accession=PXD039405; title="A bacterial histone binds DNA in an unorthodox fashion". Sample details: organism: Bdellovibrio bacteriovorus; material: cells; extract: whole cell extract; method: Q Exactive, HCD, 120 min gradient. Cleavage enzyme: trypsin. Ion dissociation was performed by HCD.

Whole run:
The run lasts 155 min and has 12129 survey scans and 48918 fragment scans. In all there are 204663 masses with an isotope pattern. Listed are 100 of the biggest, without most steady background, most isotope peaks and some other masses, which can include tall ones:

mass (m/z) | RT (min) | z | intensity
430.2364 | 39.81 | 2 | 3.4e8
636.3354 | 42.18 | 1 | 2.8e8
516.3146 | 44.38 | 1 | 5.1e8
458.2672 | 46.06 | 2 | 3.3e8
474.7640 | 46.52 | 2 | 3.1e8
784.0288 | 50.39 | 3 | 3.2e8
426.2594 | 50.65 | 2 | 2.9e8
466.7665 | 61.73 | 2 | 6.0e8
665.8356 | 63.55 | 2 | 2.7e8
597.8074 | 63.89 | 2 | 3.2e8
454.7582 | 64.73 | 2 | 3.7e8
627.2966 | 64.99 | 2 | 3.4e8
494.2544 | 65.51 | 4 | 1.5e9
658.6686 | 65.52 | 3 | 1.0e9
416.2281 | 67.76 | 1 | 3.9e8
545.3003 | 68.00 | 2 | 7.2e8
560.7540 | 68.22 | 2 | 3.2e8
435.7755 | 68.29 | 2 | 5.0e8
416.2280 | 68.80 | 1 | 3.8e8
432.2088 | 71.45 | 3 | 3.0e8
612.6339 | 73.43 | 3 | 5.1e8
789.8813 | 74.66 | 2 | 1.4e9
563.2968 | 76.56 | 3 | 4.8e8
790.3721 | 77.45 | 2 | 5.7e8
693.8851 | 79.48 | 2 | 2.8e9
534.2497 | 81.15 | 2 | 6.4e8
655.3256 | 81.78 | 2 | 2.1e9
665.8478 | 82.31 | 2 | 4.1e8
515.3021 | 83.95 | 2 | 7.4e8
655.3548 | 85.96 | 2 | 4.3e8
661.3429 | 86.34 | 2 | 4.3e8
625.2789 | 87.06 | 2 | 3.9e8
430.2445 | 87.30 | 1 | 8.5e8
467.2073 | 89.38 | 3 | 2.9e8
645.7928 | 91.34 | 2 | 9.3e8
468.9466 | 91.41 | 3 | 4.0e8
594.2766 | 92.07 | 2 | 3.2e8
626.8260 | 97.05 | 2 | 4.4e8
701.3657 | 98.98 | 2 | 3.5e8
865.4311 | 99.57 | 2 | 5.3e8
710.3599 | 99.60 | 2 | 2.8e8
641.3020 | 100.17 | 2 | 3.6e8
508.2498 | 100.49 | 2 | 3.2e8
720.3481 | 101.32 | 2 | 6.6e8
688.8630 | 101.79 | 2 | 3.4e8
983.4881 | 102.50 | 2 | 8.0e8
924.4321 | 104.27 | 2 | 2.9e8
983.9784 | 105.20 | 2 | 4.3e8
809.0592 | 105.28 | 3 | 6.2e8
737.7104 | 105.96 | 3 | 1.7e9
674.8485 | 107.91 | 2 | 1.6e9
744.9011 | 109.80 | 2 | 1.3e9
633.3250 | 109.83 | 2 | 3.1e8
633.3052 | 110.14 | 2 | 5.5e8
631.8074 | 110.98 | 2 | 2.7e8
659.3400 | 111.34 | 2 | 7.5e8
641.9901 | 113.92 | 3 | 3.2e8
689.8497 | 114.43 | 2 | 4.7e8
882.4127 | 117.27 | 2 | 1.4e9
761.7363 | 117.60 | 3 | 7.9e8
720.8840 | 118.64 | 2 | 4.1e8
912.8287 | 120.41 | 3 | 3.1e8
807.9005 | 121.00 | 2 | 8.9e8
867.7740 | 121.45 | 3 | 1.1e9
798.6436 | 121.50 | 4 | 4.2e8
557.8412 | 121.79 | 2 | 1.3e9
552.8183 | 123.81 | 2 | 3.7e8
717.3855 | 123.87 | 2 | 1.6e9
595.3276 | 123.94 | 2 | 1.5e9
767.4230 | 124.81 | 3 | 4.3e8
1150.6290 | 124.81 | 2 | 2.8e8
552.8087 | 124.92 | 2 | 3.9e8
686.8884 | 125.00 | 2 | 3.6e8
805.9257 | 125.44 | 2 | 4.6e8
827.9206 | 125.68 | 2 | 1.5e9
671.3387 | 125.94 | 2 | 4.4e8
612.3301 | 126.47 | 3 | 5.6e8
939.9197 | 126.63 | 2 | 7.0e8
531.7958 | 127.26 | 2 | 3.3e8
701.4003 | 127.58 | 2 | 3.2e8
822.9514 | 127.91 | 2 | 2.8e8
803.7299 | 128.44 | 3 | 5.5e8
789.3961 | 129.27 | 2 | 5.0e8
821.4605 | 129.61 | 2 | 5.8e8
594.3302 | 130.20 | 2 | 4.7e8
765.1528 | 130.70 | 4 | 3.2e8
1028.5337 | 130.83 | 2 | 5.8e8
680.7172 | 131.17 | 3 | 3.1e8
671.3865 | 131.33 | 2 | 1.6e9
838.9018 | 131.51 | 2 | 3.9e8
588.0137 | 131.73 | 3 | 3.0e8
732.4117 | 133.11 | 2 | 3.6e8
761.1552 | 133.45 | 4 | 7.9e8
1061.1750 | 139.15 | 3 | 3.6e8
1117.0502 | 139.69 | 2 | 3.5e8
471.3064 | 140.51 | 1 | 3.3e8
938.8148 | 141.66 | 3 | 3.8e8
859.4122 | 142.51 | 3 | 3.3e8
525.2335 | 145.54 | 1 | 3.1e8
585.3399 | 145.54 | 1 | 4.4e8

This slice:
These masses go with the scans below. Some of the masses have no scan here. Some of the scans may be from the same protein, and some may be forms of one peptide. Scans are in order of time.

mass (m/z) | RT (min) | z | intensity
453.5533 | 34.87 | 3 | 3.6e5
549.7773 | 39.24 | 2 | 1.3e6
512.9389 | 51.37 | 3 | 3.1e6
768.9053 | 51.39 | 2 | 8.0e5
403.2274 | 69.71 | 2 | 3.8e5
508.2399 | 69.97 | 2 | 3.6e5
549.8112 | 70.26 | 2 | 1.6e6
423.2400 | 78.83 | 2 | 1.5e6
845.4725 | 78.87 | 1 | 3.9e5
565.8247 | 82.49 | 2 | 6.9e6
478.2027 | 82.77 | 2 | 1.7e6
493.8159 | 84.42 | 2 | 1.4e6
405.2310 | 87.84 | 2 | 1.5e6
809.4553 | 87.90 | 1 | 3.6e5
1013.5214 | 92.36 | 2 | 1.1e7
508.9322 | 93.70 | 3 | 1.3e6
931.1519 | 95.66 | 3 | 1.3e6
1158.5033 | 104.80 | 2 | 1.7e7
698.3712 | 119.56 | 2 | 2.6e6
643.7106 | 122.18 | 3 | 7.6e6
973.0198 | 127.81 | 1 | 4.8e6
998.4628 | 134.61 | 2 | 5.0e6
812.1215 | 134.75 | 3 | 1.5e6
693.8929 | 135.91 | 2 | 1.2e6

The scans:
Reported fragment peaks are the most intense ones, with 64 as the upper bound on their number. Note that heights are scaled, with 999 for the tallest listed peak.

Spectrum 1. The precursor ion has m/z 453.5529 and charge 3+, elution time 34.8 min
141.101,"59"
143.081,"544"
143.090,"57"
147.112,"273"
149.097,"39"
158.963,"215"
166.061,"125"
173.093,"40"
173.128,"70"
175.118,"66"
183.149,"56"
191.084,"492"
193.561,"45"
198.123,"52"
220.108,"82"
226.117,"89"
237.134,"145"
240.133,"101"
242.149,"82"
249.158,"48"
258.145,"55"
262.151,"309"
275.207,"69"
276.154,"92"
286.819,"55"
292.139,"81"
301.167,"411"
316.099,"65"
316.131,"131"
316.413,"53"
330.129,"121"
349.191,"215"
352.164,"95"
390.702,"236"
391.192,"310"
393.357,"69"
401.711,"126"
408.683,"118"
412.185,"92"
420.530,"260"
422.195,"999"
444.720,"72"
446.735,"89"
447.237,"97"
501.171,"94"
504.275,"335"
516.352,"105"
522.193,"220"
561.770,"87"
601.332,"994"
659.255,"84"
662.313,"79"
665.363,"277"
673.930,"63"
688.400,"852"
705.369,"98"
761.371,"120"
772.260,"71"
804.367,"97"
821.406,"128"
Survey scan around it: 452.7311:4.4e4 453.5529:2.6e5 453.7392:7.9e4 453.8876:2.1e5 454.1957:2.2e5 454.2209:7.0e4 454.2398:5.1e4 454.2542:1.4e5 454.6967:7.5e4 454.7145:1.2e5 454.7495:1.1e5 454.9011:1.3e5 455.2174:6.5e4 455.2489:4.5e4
Likeliest peptide: VHDDGPHPLESR [uncertain, 50%] or VHDDGPHPIESR [uncertain, 50%]
Peak annotations (first sequence): 601.332 -> y5; 301.167 -> y5(2+); 504.275 -> y4; 391.192 -> y3; 262.151 -> y2; 420.530 -> y11(3+); 237.134 -> b2; 447.237 -> y8(2+)+i; 352.164 -> b3; 446.735 -> y8(2+); 561.770 -> y10(2+); 292.139 -> int(GPH); 175.118 -> y1

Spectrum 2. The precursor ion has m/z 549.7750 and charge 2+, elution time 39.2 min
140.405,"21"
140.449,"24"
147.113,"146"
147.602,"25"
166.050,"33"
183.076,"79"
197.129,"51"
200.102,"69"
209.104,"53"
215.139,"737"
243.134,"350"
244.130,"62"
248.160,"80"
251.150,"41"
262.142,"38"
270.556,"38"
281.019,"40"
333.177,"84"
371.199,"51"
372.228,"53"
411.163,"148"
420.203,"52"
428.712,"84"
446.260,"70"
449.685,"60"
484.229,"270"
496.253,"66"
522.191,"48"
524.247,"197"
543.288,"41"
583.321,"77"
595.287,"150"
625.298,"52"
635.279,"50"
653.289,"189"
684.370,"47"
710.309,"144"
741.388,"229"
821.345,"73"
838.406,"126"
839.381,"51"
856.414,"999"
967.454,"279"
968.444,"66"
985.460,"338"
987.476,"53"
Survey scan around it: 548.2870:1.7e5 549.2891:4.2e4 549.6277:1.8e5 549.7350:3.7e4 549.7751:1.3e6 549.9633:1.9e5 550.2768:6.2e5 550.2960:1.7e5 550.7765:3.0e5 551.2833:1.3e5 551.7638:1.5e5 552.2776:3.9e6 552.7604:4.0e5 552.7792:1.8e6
Likeliest peptide: no reliable match

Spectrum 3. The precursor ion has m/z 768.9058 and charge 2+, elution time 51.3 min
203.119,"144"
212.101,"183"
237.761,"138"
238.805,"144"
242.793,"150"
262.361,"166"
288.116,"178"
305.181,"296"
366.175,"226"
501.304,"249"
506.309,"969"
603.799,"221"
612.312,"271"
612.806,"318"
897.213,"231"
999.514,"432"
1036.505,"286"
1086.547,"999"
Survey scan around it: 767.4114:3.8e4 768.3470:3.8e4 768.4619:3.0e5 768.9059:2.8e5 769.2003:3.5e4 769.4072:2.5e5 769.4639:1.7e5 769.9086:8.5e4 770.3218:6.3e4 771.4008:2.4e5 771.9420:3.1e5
Likeliest peptide: ITVHSGETPNPVSAK [probable, 90%]
Peak annotations: 1086.547 -> y11; 999.514 -> y10; 305.181 -> y3; 1036.505 -> b10; 612.312 -> y12(2+); 501.304 -> y5; 603.799 -> y12-NH3(2+); 212.101 -> int(PN)

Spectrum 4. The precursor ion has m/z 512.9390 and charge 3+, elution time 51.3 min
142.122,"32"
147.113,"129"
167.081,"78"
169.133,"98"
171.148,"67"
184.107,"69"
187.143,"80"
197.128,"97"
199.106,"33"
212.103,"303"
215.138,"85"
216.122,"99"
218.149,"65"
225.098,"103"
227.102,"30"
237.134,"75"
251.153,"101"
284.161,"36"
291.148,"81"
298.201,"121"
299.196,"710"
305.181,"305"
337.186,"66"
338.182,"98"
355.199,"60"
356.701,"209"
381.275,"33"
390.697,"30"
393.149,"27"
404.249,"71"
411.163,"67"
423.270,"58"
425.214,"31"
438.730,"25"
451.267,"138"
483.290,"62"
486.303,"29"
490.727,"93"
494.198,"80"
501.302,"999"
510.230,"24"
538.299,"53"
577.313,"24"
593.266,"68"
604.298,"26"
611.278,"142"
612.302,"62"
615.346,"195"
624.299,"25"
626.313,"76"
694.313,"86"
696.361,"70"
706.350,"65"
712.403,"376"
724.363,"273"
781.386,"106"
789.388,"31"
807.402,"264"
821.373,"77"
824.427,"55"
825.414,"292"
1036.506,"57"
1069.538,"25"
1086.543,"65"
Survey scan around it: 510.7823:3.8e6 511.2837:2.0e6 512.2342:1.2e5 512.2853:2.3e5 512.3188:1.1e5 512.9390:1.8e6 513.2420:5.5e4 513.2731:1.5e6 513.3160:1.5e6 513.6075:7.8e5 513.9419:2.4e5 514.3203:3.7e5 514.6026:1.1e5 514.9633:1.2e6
Same neutral mass as scan 3, in a different charge state and at about the same time. The peaks in common include that scan's b10, y3, y5, y11 and y12(2+).
Likeliest peptide: ITVHSGETPNPVSAK [secure, 99%]
Peak annotations: 501.302 -> y5; 712.403 -> y7; 305.181 -> y3; 212.103 -> int(PN); 825.414 -> b8; 724.363 -> b7; 807.402 -> b8-H2O; 356.701 -> y7(2+); 615.346 -> y6; 451.267 -> b4; 147.113 -> y1; 225.098 -> int(HS); 251.153 -> y5(2+); 338.182 -> int(TVH); 197.128 -> b2-H2O; 215.138 -> b2; 187.143 -> a2; 237.134 -> int(VH); 404.249 -> y4; 184.107 -> int(PN-CO); 411.163 -> int(HSGE); 706.350 -> b7-H2O; 1086.543 -> y11; 218.149 -> y2; 483.290 -> y5-H2O; 612.302 -> y12(2+); 355.199 -> int(PVSA); 423.270 -> a4; 1036.506 -> b10; 538.299 -> b5; 284.161 -> int(PVS); 199.106 -> int(TP); 425.214 -> int(TVHS); 577.313 -> b6-H2O

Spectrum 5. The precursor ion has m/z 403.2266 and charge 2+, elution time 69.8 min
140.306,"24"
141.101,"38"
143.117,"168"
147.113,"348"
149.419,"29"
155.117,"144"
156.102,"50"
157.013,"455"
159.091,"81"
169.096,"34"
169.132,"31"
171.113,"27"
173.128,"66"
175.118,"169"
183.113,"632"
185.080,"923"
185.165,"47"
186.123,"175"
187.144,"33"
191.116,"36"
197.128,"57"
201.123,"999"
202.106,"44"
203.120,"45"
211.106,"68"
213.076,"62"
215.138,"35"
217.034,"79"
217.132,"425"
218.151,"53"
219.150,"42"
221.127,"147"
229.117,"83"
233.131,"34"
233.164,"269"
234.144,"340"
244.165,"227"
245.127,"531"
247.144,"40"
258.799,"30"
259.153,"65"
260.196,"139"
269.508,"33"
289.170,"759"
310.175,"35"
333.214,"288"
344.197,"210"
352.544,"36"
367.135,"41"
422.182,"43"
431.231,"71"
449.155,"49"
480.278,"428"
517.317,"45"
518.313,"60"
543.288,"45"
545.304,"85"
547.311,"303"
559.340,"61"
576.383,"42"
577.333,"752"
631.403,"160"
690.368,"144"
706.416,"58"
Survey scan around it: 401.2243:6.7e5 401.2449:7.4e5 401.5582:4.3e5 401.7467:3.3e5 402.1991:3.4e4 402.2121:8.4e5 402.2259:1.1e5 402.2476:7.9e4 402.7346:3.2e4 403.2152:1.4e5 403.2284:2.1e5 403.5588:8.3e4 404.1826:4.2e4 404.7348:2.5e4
Likeliest peptide: EVPFVSK [probable, 95%]
Peak annotations: 201.123 -> a2; 289.170 -> y5(2+); 577.333 -> y5; 480.278 -> y4; 147.113 -> y1; 234.144 -> y2; 333.214 -> y3; 344.197 -> int(VPF); 229.117 -> b2; 431.231 -> int(PFVS); 211.106 -> b2-H2O

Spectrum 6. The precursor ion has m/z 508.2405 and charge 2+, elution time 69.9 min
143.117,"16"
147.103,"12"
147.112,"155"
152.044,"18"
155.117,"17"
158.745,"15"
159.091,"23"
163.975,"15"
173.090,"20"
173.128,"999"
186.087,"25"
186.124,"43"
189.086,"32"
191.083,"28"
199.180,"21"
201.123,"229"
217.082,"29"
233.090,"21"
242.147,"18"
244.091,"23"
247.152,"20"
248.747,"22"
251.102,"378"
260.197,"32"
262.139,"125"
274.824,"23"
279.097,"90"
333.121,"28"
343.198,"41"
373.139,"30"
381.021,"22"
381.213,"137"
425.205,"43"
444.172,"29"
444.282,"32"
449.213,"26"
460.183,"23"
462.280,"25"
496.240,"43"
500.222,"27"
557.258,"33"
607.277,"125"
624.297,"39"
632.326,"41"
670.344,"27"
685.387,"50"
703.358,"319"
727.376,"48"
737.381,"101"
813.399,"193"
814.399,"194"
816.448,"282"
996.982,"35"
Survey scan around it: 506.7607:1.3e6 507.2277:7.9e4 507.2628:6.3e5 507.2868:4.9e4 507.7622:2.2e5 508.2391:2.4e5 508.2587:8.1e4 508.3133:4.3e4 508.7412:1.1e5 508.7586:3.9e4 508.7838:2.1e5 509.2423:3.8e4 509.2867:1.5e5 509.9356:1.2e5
Likeliest peptide: DYIQAYDK [secure, 99%]
Peak annotations: 251.102 -> a2; 147.112 -> y1; 607.277 -> y5-NH3; 262.139 -> y2; 737.381 -> y6; 279.097 -> b2; 496.240 -> y4; 425.205 -> y3; 624.297 -> y5

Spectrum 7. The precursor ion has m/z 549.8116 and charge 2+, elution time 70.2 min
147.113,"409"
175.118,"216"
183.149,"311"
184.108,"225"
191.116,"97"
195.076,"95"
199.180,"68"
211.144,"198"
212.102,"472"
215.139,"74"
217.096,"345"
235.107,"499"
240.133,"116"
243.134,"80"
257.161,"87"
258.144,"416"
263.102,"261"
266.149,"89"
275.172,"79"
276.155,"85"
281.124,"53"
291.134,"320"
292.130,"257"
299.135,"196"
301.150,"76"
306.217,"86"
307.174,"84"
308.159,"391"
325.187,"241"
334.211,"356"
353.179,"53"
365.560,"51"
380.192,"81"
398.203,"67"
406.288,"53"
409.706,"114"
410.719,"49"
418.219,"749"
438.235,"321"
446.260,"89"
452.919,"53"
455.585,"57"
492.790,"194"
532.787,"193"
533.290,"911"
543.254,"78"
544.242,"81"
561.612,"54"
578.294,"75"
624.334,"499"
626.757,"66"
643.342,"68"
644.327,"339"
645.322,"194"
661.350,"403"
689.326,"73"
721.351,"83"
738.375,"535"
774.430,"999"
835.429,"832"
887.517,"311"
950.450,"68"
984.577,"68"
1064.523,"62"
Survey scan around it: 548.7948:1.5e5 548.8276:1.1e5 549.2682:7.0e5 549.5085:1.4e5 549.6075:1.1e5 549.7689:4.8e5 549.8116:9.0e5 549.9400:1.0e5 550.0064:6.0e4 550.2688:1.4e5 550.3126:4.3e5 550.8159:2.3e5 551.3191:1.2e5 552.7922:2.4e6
Likeliest peptide: NPILQSGLEK [secure, 99%]
Peak annotations: 774.430 -> y7; 533.290 -> y5; 212.102 -> b2; 258.144 -> y2-H2O; 147.113 -> y1; 661.350 -> y6; 308.159 -> b3-NH3; 644.327 -> y6-NH3; 183.149 -> int(PI-CO); 887.517 -> y8; 325.187 -> b3; 184.108 -> a2; 211.144 -> int(PI); 492.790 -> y9(2+); 195.076 -> b2-NH3; 446.260 -> y4; 276.155 -> y2; 307.174 -> b3-H2O; 243.134 -> int(LE); 215.139 -> int(LE-CO); 984.577 -> y9; 643.342 -> y6-H2O
Likely also present: FDPNSVYQK, 2+, precursor 549.27. Ions: 263.102 -> b2; 275.172 -> y2; 438.235 -> y3; 624.334 -> y5; 738.375 -> y6; 835.429 -> y7; 950.450 -> y8

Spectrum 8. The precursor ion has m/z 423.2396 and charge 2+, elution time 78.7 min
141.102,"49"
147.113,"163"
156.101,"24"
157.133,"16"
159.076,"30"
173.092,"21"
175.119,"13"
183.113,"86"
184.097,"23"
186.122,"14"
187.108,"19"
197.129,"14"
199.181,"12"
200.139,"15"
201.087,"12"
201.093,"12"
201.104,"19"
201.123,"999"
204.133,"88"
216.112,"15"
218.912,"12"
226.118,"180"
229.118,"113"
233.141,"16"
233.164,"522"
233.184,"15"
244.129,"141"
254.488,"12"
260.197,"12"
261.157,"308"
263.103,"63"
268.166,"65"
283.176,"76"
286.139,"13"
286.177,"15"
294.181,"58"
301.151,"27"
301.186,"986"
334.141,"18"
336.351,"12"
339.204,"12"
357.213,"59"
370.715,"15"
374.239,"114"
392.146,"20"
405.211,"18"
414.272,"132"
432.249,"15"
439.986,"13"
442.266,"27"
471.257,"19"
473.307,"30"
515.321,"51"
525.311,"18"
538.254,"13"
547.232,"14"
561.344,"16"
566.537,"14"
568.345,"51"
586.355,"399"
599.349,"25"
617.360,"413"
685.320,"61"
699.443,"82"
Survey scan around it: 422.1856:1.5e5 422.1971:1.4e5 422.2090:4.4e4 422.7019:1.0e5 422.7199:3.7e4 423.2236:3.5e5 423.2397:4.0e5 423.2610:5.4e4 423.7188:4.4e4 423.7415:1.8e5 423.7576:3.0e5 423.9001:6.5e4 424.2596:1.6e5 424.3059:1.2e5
Likeliest peptide: DLGSVLNK [secure, 99%]
Peak annotations: 201.123 -> a2; 617.360 -> y6; 261.157 -> y2; 147.113 -> y1; 244.129 -> y2-NH3; 374.239 -> y3; 229.118 -> b2; 357.213 -> y3-NH3; 473.307 -> y4; 599.349 -> y6-H2O; 187.108 -> int(SV); 286.139 -> b3
Likely also present: FLATLPGK, 2+, precursor 423.76. Ions: 204.133 -> y2; 301.186 -> y3; 414.272 -> y4; 515.321 -> y5; 586.355 -> y6; 699.443 -> y7

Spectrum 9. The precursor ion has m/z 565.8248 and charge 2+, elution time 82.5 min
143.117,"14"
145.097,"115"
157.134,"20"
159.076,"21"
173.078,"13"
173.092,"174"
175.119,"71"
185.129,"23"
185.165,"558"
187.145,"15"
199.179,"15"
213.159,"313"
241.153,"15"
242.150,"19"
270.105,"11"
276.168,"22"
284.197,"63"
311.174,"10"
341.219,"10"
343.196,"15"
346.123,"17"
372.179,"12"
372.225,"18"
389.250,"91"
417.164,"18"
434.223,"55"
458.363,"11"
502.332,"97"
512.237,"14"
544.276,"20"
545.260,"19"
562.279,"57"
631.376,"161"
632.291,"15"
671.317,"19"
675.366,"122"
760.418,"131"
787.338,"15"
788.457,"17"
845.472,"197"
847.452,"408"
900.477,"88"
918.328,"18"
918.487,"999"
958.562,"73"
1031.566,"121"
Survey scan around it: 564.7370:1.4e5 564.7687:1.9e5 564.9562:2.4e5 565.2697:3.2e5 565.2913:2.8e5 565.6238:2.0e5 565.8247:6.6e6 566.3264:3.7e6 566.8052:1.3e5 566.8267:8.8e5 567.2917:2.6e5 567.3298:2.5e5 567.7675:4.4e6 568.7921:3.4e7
Likeliest peptide: VLASEEILTR [secure, 99%]
Peak annotations: 918.487 -> y8; 185.165 -> a2; 847.452 -> y7; 213.159 -> b2; 631.376 -> y5; 760.418 -> y6; 1031.566 -> y9; 502.332 -> y4; 389.250 -> y3; 900.477 -> y8-H2O; 175.119 -> y1; 284.197 -> b3; 185.129 -> int(LA); 276.168 -> y2; 159.076 -> int(AS); 157.134 -> int(LA-CO); 417.164 -> int(ASEE); 372.225 -> y3-NH3; 346.123 -> int(SEE); 372.179 -> int(EEI)

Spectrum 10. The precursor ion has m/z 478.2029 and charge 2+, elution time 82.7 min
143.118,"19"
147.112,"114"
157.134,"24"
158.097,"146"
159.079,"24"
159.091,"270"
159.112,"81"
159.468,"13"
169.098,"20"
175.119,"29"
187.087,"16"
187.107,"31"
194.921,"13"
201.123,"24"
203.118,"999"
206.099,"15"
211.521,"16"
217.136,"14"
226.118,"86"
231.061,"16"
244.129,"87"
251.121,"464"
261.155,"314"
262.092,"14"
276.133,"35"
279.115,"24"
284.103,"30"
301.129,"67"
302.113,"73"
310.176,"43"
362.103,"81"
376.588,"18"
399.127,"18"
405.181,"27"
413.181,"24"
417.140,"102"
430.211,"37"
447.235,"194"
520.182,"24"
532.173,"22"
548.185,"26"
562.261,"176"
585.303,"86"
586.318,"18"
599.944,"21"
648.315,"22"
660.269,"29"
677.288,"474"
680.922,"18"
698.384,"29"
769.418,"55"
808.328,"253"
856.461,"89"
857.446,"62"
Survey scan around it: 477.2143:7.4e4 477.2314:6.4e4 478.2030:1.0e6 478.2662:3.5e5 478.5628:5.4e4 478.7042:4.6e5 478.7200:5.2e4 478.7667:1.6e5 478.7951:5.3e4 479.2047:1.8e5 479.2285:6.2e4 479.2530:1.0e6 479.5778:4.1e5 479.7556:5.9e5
Likeliest peptide: unknown

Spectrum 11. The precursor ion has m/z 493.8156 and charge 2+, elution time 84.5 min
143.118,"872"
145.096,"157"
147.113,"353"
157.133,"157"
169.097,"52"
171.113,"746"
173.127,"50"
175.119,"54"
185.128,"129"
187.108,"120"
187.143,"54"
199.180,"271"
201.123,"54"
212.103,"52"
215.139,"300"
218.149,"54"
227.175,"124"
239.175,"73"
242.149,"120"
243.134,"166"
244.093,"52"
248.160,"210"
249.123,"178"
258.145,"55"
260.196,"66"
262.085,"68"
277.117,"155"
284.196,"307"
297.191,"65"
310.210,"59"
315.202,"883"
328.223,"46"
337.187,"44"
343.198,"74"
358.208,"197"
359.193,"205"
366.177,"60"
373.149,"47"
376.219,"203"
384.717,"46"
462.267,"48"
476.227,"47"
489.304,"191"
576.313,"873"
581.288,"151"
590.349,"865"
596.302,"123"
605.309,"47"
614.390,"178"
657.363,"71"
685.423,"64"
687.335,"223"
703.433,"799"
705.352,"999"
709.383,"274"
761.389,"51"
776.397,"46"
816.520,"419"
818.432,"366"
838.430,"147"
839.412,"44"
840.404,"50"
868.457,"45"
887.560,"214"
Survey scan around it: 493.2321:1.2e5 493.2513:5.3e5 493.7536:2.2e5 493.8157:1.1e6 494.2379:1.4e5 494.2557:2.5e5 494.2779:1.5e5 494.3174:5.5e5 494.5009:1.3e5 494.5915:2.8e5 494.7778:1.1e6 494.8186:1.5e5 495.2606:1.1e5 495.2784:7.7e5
Likeliest peptide: VAILTIQTK [secure, 99%]
Peak annotations: 143.118 -> a2; 590.349 -> y5; 703.433 -> y6; 171.113 -> b2; 816.520 -> y7; 147.113 -> y1; 284.196 -> b3; 215.139 -> int(LT); 199.180 -> int(IL-CO); 887.560 -> y8; 248.160 -> y2; 359.193 -> y3-NH3; 376.219 -> y3; 358.208 -> y3-H2O; 489.304 -> y4; 157.133 -> int(AI-CO); 185.128 -> int(AI); 227.175 -> int(IL); 242.149 -> int(IQ); 343.198 -> int(TIQ); 685.423 -> y6-H2O; 310.210 -> int(ILT-H2O); 187.143 -> int(LT-CO); 328.223 -> int(ILT)
Likely also present: GLIEGGFPAK, 2+, precursor 494.78. Ions: 218.149 -> y2; 315.202 -> y3; 462.267 -> y4; 576.313 -> y6; 705.352 -> y7

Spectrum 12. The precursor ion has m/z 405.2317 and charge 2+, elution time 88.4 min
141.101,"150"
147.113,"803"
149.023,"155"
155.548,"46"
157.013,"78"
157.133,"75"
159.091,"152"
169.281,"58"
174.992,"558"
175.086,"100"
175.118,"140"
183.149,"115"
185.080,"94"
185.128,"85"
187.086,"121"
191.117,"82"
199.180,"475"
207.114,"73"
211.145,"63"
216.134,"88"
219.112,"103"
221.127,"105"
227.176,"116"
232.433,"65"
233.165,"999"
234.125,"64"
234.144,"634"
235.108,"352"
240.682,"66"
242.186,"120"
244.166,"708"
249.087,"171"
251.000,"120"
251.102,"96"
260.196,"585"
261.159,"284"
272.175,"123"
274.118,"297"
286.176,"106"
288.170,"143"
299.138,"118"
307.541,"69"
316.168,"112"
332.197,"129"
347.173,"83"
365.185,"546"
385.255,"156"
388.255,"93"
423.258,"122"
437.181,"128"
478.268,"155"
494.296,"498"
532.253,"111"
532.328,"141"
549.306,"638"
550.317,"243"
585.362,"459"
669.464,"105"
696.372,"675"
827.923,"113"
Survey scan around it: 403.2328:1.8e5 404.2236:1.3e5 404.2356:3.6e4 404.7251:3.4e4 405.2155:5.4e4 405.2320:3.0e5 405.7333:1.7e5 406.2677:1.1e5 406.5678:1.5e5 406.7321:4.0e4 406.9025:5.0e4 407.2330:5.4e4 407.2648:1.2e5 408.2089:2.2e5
Likeliest peptide: LFAIMSK [secure, 99%]
Peak annotations: 233.165 -> a2; 147.113 -> y1; 696.372 -> y6; 549.306 -> y5; 234.144 -> y2; 365.185 -> y3; 261.159 -> b2; 478.268 -> y4; 332.197 -> b3; 316.168 -> int(AIM); 216.134 -> y2-H2O; 347.173 -> y3-H2O

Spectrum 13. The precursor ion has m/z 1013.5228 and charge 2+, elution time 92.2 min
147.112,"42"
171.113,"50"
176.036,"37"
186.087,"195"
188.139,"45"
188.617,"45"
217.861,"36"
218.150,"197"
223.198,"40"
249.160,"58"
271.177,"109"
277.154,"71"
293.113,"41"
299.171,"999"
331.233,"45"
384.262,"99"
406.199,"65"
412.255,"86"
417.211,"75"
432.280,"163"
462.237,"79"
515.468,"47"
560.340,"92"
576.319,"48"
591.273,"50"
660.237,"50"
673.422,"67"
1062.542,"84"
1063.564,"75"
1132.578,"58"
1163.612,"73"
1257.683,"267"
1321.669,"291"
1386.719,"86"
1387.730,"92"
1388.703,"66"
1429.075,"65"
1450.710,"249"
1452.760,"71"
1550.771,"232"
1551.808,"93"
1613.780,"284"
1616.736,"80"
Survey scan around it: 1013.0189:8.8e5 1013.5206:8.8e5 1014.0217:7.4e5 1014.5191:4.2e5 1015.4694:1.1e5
Likeliest peptide: unidentified

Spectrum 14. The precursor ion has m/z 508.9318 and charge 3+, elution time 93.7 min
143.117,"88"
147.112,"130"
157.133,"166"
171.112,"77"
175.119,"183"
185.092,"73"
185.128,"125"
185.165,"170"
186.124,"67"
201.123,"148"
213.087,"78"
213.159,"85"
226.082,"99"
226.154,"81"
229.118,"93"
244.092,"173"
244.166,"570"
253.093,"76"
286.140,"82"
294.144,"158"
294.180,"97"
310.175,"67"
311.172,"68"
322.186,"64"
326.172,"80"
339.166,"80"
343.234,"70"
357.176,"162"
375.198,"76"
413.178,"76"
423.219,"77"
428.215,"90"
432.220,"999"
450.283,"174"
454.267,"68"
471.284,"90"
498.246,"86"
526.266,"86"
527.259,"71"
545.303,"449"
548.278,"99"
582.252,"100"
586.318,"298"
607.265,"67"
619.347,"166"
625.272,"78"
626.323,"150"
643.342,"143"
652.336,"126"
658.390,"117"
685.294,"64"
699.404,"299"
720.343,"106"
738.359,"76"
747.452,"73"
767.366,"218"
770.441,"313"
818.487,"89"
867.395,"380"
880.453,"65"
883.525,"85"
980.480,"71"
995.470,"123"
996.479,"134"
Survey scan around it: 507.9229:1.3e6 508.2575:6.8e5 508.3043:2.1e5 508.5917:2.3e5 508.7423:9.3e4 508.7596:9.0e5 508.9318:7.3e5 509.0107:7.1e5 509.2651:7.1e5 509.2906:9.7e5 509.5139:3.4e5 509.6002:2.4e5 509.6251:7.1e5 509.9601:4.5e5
Likeliest peptide: WVHDSIEILGAER [secure, 99%]
Peak annotations: 432.220 -> y4; 545.303 -> y5; 867.395 -> b7; 175.119 -> y1; 658.390 -> y6; 720.343 -> b6-H2O; 625.272 -> b5; 423.219 -> b3; 738.359 -> b6; 375.198 -> y3; 980.480 -> b8; 607.265 -> b5-H2O
Likely also present: IVSNTGALALDQVPK, 3+, precursor 509.29. Ions: 147.112 -> y1; 213.159 -> b2; 244.166 -> y2; 343.234 -> y3; 586.318 -> y5; 643.342 -> b7; 699.404 -> y6; 770.441 -> y7; 883.525 -> y8

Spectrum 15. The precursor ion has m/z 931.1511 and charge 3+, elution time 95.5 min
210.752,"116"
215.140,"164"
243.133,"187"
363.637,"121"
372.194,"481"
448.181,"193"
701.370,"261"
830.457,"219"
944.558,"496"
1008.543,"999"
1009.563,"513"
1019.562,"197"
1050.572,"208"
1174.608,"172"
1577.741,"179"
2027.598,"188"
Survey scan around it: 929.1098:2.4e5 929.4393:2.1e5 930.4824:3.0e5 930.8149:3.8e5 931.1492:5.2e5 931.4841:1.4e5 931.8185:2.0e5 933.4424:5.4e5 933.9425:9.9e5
Likeliest peptide: unknown

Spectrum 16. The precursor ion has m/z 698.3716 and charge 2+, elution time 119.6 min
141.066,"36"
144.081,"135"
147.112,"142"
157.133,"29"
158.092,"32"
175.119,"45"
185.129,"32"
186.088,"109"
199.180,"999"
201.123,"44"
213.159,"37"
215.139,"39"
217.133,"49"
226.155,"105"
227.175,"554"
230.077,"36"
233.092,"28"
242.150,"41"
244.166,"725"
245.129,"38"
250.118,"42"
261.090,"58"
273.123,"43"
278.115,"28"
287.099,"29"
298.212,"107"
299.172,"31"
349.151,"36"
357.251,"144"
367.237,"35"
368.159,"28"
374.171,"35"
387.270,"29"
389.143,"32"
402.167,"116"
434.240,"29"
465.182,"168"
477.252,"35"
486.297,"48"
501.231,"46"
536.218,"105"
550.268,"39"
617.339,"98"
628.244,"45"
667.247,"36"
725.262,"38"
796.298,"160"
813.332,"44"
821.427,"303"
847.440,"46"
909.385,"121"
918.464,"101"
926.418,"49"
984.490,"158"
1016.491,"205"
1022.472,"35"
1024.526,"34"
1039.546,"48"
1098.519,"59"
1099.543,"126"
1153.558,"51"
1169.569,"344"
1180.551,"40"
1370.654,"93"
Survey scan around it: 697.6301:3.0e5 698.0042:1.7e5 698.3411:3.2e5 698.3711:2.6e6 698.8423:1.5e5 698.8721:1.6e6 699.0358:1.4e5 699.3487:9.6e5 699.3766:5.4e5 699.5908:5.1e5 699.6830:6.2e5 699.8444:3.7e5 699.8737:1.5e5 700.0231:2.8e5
Likeliest peptide: IIANYGFMEIPK [secure, 99%]
Peak annotations: 199.180 -> a2; 244.166 -> y2; 227.175 -> b2; 1169.569 -> y10; 821.427 -> y7; 465.182 -> int(GFME); 984.490 -> y8; 357.251 -> y3; 147.112 -> y1; 186.088 -> int(AN); 298.212 -> b3; 226.155 -> y2-H2O; 617.339 -> y5; 1098.519 -> y9; 261.090 -> int(ME); 486.297 -> y4; 250.118 -> int(NY-CO); 349.151 -> int(ANY); 1022.472 -> b9-NH3; 158.092 -> int(AN-CO); 185.129 -> int(IA); 299.172 -> int(IAN); 157.133 -> int(IA-CO); 368.159 -> int(YGF); 278.115 -> int(NY)

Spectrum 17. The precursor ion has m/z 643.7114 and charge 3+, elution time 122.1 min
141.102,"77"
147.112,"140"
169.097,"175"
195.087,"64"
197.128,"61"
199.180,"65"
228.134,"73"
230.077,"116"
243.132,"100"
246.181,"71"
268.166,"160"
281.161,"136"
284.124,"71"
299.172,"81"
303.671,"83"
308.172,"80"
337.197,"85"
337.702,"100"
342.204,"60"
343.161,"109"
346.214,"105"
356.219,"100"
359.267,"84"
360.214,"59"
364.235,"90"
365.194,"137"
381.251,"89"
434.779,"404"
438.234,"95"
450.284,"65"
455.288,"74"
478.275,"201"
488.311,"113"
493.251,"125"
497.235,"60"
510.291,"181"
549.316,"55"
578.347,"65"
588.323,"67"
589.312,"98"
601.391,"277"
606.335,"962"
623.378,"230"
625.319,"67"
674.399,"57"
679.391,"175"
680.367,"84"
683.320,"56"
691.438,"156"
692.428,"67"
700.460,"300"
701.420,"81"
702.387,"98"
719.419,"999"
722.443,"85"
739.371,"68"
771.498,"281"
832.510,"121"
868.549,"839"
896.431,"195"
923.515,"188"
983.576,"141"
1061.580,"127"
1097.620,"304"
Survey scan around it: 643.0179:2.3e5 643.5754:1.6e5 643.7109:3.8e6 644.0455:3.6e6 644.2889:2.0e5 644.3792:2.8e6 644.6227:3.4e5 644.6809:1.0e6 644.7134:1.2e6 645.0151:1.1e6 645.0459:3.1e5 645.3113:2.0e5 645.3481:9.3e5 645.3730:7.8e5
Likeliest peptide: IGHGIQIINDPAVLELVK [secure, 99%]
Peak annotations: 719.419 -> b7; 606.335 -> b6; 868.549 -> y8; 434.779 -> y8(2+); 1097.620 -> y10; 700.460 -> y6; 771.498 -> y7; 601.391 -> y5; 623.378 -> int(PAVLEL); 478.275 -> b5; 510.291 -> int(PAVLE); 169.097 -> int(PA); 268.166 -> int(PAV); 983.576 -> y9; 147.112 -> y1; 365.194 -> b4; 1061.580 -> b10; 832.510 -> b8; 230.077 -> int(ND); 488.311 -> y4; 343.161 -> int(IND); 243.132 -> int(LE); 356.219 -> int(LEL); 589.312 -> b6-NH3; 702.387 -> b7-NH3; 381.251 -> int(PAVL); 337.197 -> a4; 359.267 -> y3; 303.671 -> b6(2+); 299.172 -> int(GIQ); 308.172 -> b3; 141.102 -> int(PA-CO); 455.288 -> int(VLEL); 228.134 -> int(IN); 284.124 -> int(DPA); 246.181 -> y2; 588.323 -> b6-H2O; 450.284 -> a5; 195.087 -> int(GH); 342.204 -> int(VLE); 360.214 -> b7(2+); 549.316 -> y10(2+)
Likely also present: LLHPFAPFISEEIYQK, 3+, precursor 644.68. Ions: 364.235 -> b3; 438.234 -> y3; 679.391 -> b6; 896.431 -> y7; 923.515 -> b8

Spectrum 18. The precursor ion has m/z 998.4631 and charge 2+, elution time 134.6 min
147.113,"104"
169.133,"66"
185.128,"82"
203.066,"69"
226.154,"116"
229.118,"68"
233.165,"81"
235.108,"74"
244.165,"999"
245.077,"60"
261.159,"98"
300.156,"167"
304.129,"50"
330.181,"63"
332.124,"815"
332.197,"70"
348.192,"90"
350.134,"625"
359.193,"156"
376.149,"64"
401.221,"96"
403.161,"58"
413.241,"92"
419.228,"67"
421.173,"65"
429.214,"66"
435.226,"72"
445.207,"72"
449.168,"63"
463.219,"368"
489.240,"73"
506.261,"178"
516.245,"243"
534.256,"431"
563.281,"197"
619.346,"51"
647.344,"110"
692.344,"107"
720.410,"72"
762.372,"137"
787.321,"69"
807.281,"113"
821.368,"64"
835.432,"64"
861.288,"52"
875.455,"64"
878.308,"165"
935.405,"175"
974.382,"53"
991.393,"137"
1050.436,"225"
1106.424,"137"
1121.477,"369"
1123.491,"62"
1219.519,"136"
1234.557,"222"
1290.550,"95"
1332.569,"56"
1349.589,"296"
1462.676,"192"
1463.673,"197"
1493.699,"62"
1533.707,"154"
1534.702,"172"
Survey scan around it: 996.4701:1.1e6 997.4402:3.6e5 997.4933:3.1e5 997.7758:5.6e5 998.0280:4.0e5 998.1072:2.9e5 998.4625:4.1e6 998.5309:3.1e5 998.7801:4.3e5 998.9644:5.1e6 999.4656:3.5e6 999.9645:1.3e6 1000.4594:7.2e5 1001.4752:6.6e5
Likeliest peptide: DSFLALDLADNEEGFDPK [probable, 95%]
Peak annotations: 244.165 -> y2; 332.124 -> b3-H2O; 350.134 -> b3; 534.256 -> b5; 1121.477 -> y10; 463.219 -> b4; 1349.589 -> y12; 516.245 -> b5-H2O; 1050.436 -> y9; 1234.557 -> y11; 1463.673 -> y13+i; 563.281 -> y5; 1462.676 -> y13; 506.261 -> y4; 935.405 -> y8; 1534.702 -> y14+i; 300.156 -> int(ALD); 359.193 -> y3; 1533.707 -> y14; 762.372 -> b7; 226.154 -> y2-H2O; 647.344 -> b6; 147.113 -> y1; 261.159 -> int(FL); 413.241 -> int(LALD); 348.192 -> int(SFL); 185.128 -> int(LA); 233.165 -> int(FL-CO); 235.108 -> int(SF); 435.226 -> a4; 445.207 -> b4-H2O; 332.197 -> int(FLA); 203.066 -> b2; 229.118 -> int(LD); 419.228 -> int(SFLA); 821.368 -> y7; 875.455 -> b8; 330.181 -> int(SFL-H2O); 449.168 -> int(EGFD); 1332.569 -> y12-NH3; 619.346 -> a6

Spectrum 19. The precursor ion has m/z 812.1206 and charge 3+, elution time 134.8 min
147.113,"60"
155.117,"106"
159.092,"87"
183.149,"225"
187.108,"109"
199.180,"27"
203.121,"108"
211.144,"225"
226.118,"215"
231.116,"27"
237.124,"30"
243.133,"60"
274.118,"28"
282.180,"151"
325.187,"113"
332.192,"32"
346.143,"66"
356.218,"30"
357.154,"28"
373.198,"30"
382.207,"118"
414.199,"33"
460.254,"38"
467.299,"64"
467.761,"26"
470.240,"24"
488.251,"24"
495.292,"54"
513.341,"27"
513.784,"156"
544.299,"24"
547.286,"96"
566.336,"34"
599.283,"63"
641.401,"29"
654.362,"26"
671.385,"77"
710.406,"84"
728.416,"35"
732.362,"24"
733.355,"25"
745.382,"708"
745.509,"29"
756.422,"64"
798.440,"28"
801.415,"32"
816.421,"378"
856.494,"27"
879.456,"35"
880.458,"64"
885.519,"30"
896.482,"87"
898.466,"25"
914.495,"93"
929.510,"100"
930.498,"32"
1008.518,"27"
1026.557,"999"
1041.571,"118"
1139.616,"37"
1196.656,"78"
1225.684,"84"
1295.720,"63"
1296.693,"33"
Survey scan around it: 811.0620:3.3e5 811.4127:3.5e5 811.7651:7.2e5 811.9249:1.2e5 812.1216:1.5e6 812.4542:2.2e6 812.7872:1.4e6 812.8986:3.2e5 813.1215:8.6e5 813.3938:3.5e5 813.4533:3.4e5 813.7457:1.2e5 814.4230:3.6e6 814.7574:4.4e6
Likeliest peptide: WSTILELAPQVGIPLAPTSQGQK [probable, 90%]
Peak annotations: 1026.557 -> y10; 745.382 -> y7; 816.421 -> y8; 211.144 -> int(IP); 183.149 -> int(IP-CO); 226.118 -> int(PQ); 513.784 -> y10(2+); 282.180 -> int(LAP); 382.207 -> int(PQVG); 325.187 -> int(PQV); 929.510 -> y9; 547.286 -> y5; 914.495 -> b8; 159.092 -> imm W; 896.482 -> b8-H2O; 1196.656 -> y12; 1295.720 -> b12; 599.283 -> int(PTSQGQ); 147.113 -> y1; 243.133 -> int(LE); 495.292 -> int(PQVGI); 460.254 -> y4; 1139.616 -> b10; 414.199 -> int(PTSQ); 332.192 -> y3; 373.198 -> y7(2+); 356.218 -> int(ILE); 357.154 -> b3-H2O; 274.118 -> b2; 488.251 -> b4; 470.240 -> b4-H2O

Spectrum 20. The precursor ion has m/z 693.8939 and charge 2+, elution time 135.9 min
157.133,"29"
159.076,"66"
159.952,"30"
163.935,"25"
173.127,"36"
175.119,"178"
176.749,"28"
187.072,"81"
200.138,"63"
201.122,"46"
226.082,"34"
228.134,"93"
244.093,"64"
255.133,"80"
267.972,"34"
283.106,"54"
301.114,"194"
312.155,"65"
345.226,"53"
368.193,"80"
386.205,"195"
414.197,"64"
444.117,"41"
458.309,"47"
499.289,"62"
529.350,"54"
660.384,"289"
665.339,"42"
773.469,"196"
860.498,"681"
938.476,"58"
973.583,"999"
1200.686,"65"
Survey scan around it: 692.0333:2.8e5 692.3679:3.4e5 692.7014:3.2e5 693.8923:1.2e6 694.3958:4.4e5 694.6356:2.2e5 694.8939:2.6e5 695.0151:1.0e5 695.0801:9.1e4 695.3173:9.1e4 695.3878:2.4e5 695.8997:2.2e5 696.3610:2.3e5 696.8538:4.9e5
Likeliest peptide: GEGGILSLMALAVR [secure, 99%]
Peak annotations: 973.583 -> y9; 860.498 -> y8; 660.384 -> y6; 773.469 -> y7; 386.205 -> a5; 301.114 -> b4; 175.119 -> y1; 228.134 -> int(GGI); 187.072 -> b2; 159.076 -> a2; 414.197 -> b5; 244.093 -> b3; 529.350 -> y5; 283.106 -> b4-H2O; 345.226 -> y3; 458.309 -> y4; 201.122 -> int(LS); 173.127 -> int(LS-CO); 226.082 -> b3-H2O

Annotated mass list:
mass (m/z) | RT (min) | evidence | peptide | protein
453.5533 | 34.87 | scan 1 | VHDDGPHPLESR (I or L uncertain) | RDD domain-containing protein (Q6MNK7)
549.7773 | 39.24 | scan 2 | no label | -
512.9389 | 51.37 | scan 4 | ITVHSGETPNPVSAK | add
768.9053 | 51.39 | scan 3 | ITVHSGETPNPVSAK | add
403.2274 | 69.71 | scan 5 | EVPFVSK | kup
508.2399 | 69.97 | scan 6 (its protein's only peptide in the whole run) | DYIQAYDK | Uncharacterized protein (Q6ML41) (rests on one peptide)
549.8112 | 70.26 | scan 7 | NPILQSGLEK | RDD domain-containing protein (Q6MNK7)
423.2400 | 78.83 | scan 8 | DLGSVLNK | add
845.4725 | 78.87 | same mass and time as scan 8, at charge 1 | DLGSVLNK | add
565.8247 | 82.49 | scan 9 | VLASEEILTR | add
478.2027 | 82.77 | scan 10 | no label | -
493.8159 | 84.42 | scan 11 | VAILTIQTK | kup
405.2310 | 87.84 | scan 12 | LFAIMSK | kup
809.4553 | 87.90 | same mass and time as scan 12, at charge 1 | LFAIMSK | kup
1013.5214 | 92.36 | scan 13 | no label | -
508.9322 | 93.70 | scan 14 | WVHDSIEILGAER | add
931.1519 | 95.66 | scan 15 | no label | -
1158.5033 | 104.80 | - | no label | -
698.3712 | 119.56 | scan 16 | IIANYGFMEIPK | kup
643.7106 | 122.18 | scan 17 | IGHGIQIINDPAVLELVK | add
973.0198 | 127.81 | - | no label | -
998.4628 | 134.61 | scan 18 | DSFLALDLADNEEGFDPK | add
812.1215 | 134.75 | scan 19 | WSTILELAPQVGIPLAPTSQGQK | add
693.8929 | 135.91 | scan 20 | GEGGILSLMALAVR | kup

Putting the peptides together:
- Scans 1 and 7: 2 peptides of RDD domain-containing protein (Bd1242, Q6MNK7). These scans cover residues 167-178 and 354-363 of its 408 residues.
- Scans 3, 4, 8, 9, 14, 17, 18 and 19: 7 peptides of adenosine deaminase (add, Q6MHR4). These scans cover residues 27-49, 60-67, 74-83, 167-184 and 200-245 of its 341 residues.
- Scans 5, 11, 12, 16 and 20: 5 peptides of Probable potassium transport system protein Kup (kup, Q6MLL0). These scans cover residues 116-129, 546-561, 577-588 and 638-644 of its 669 residues.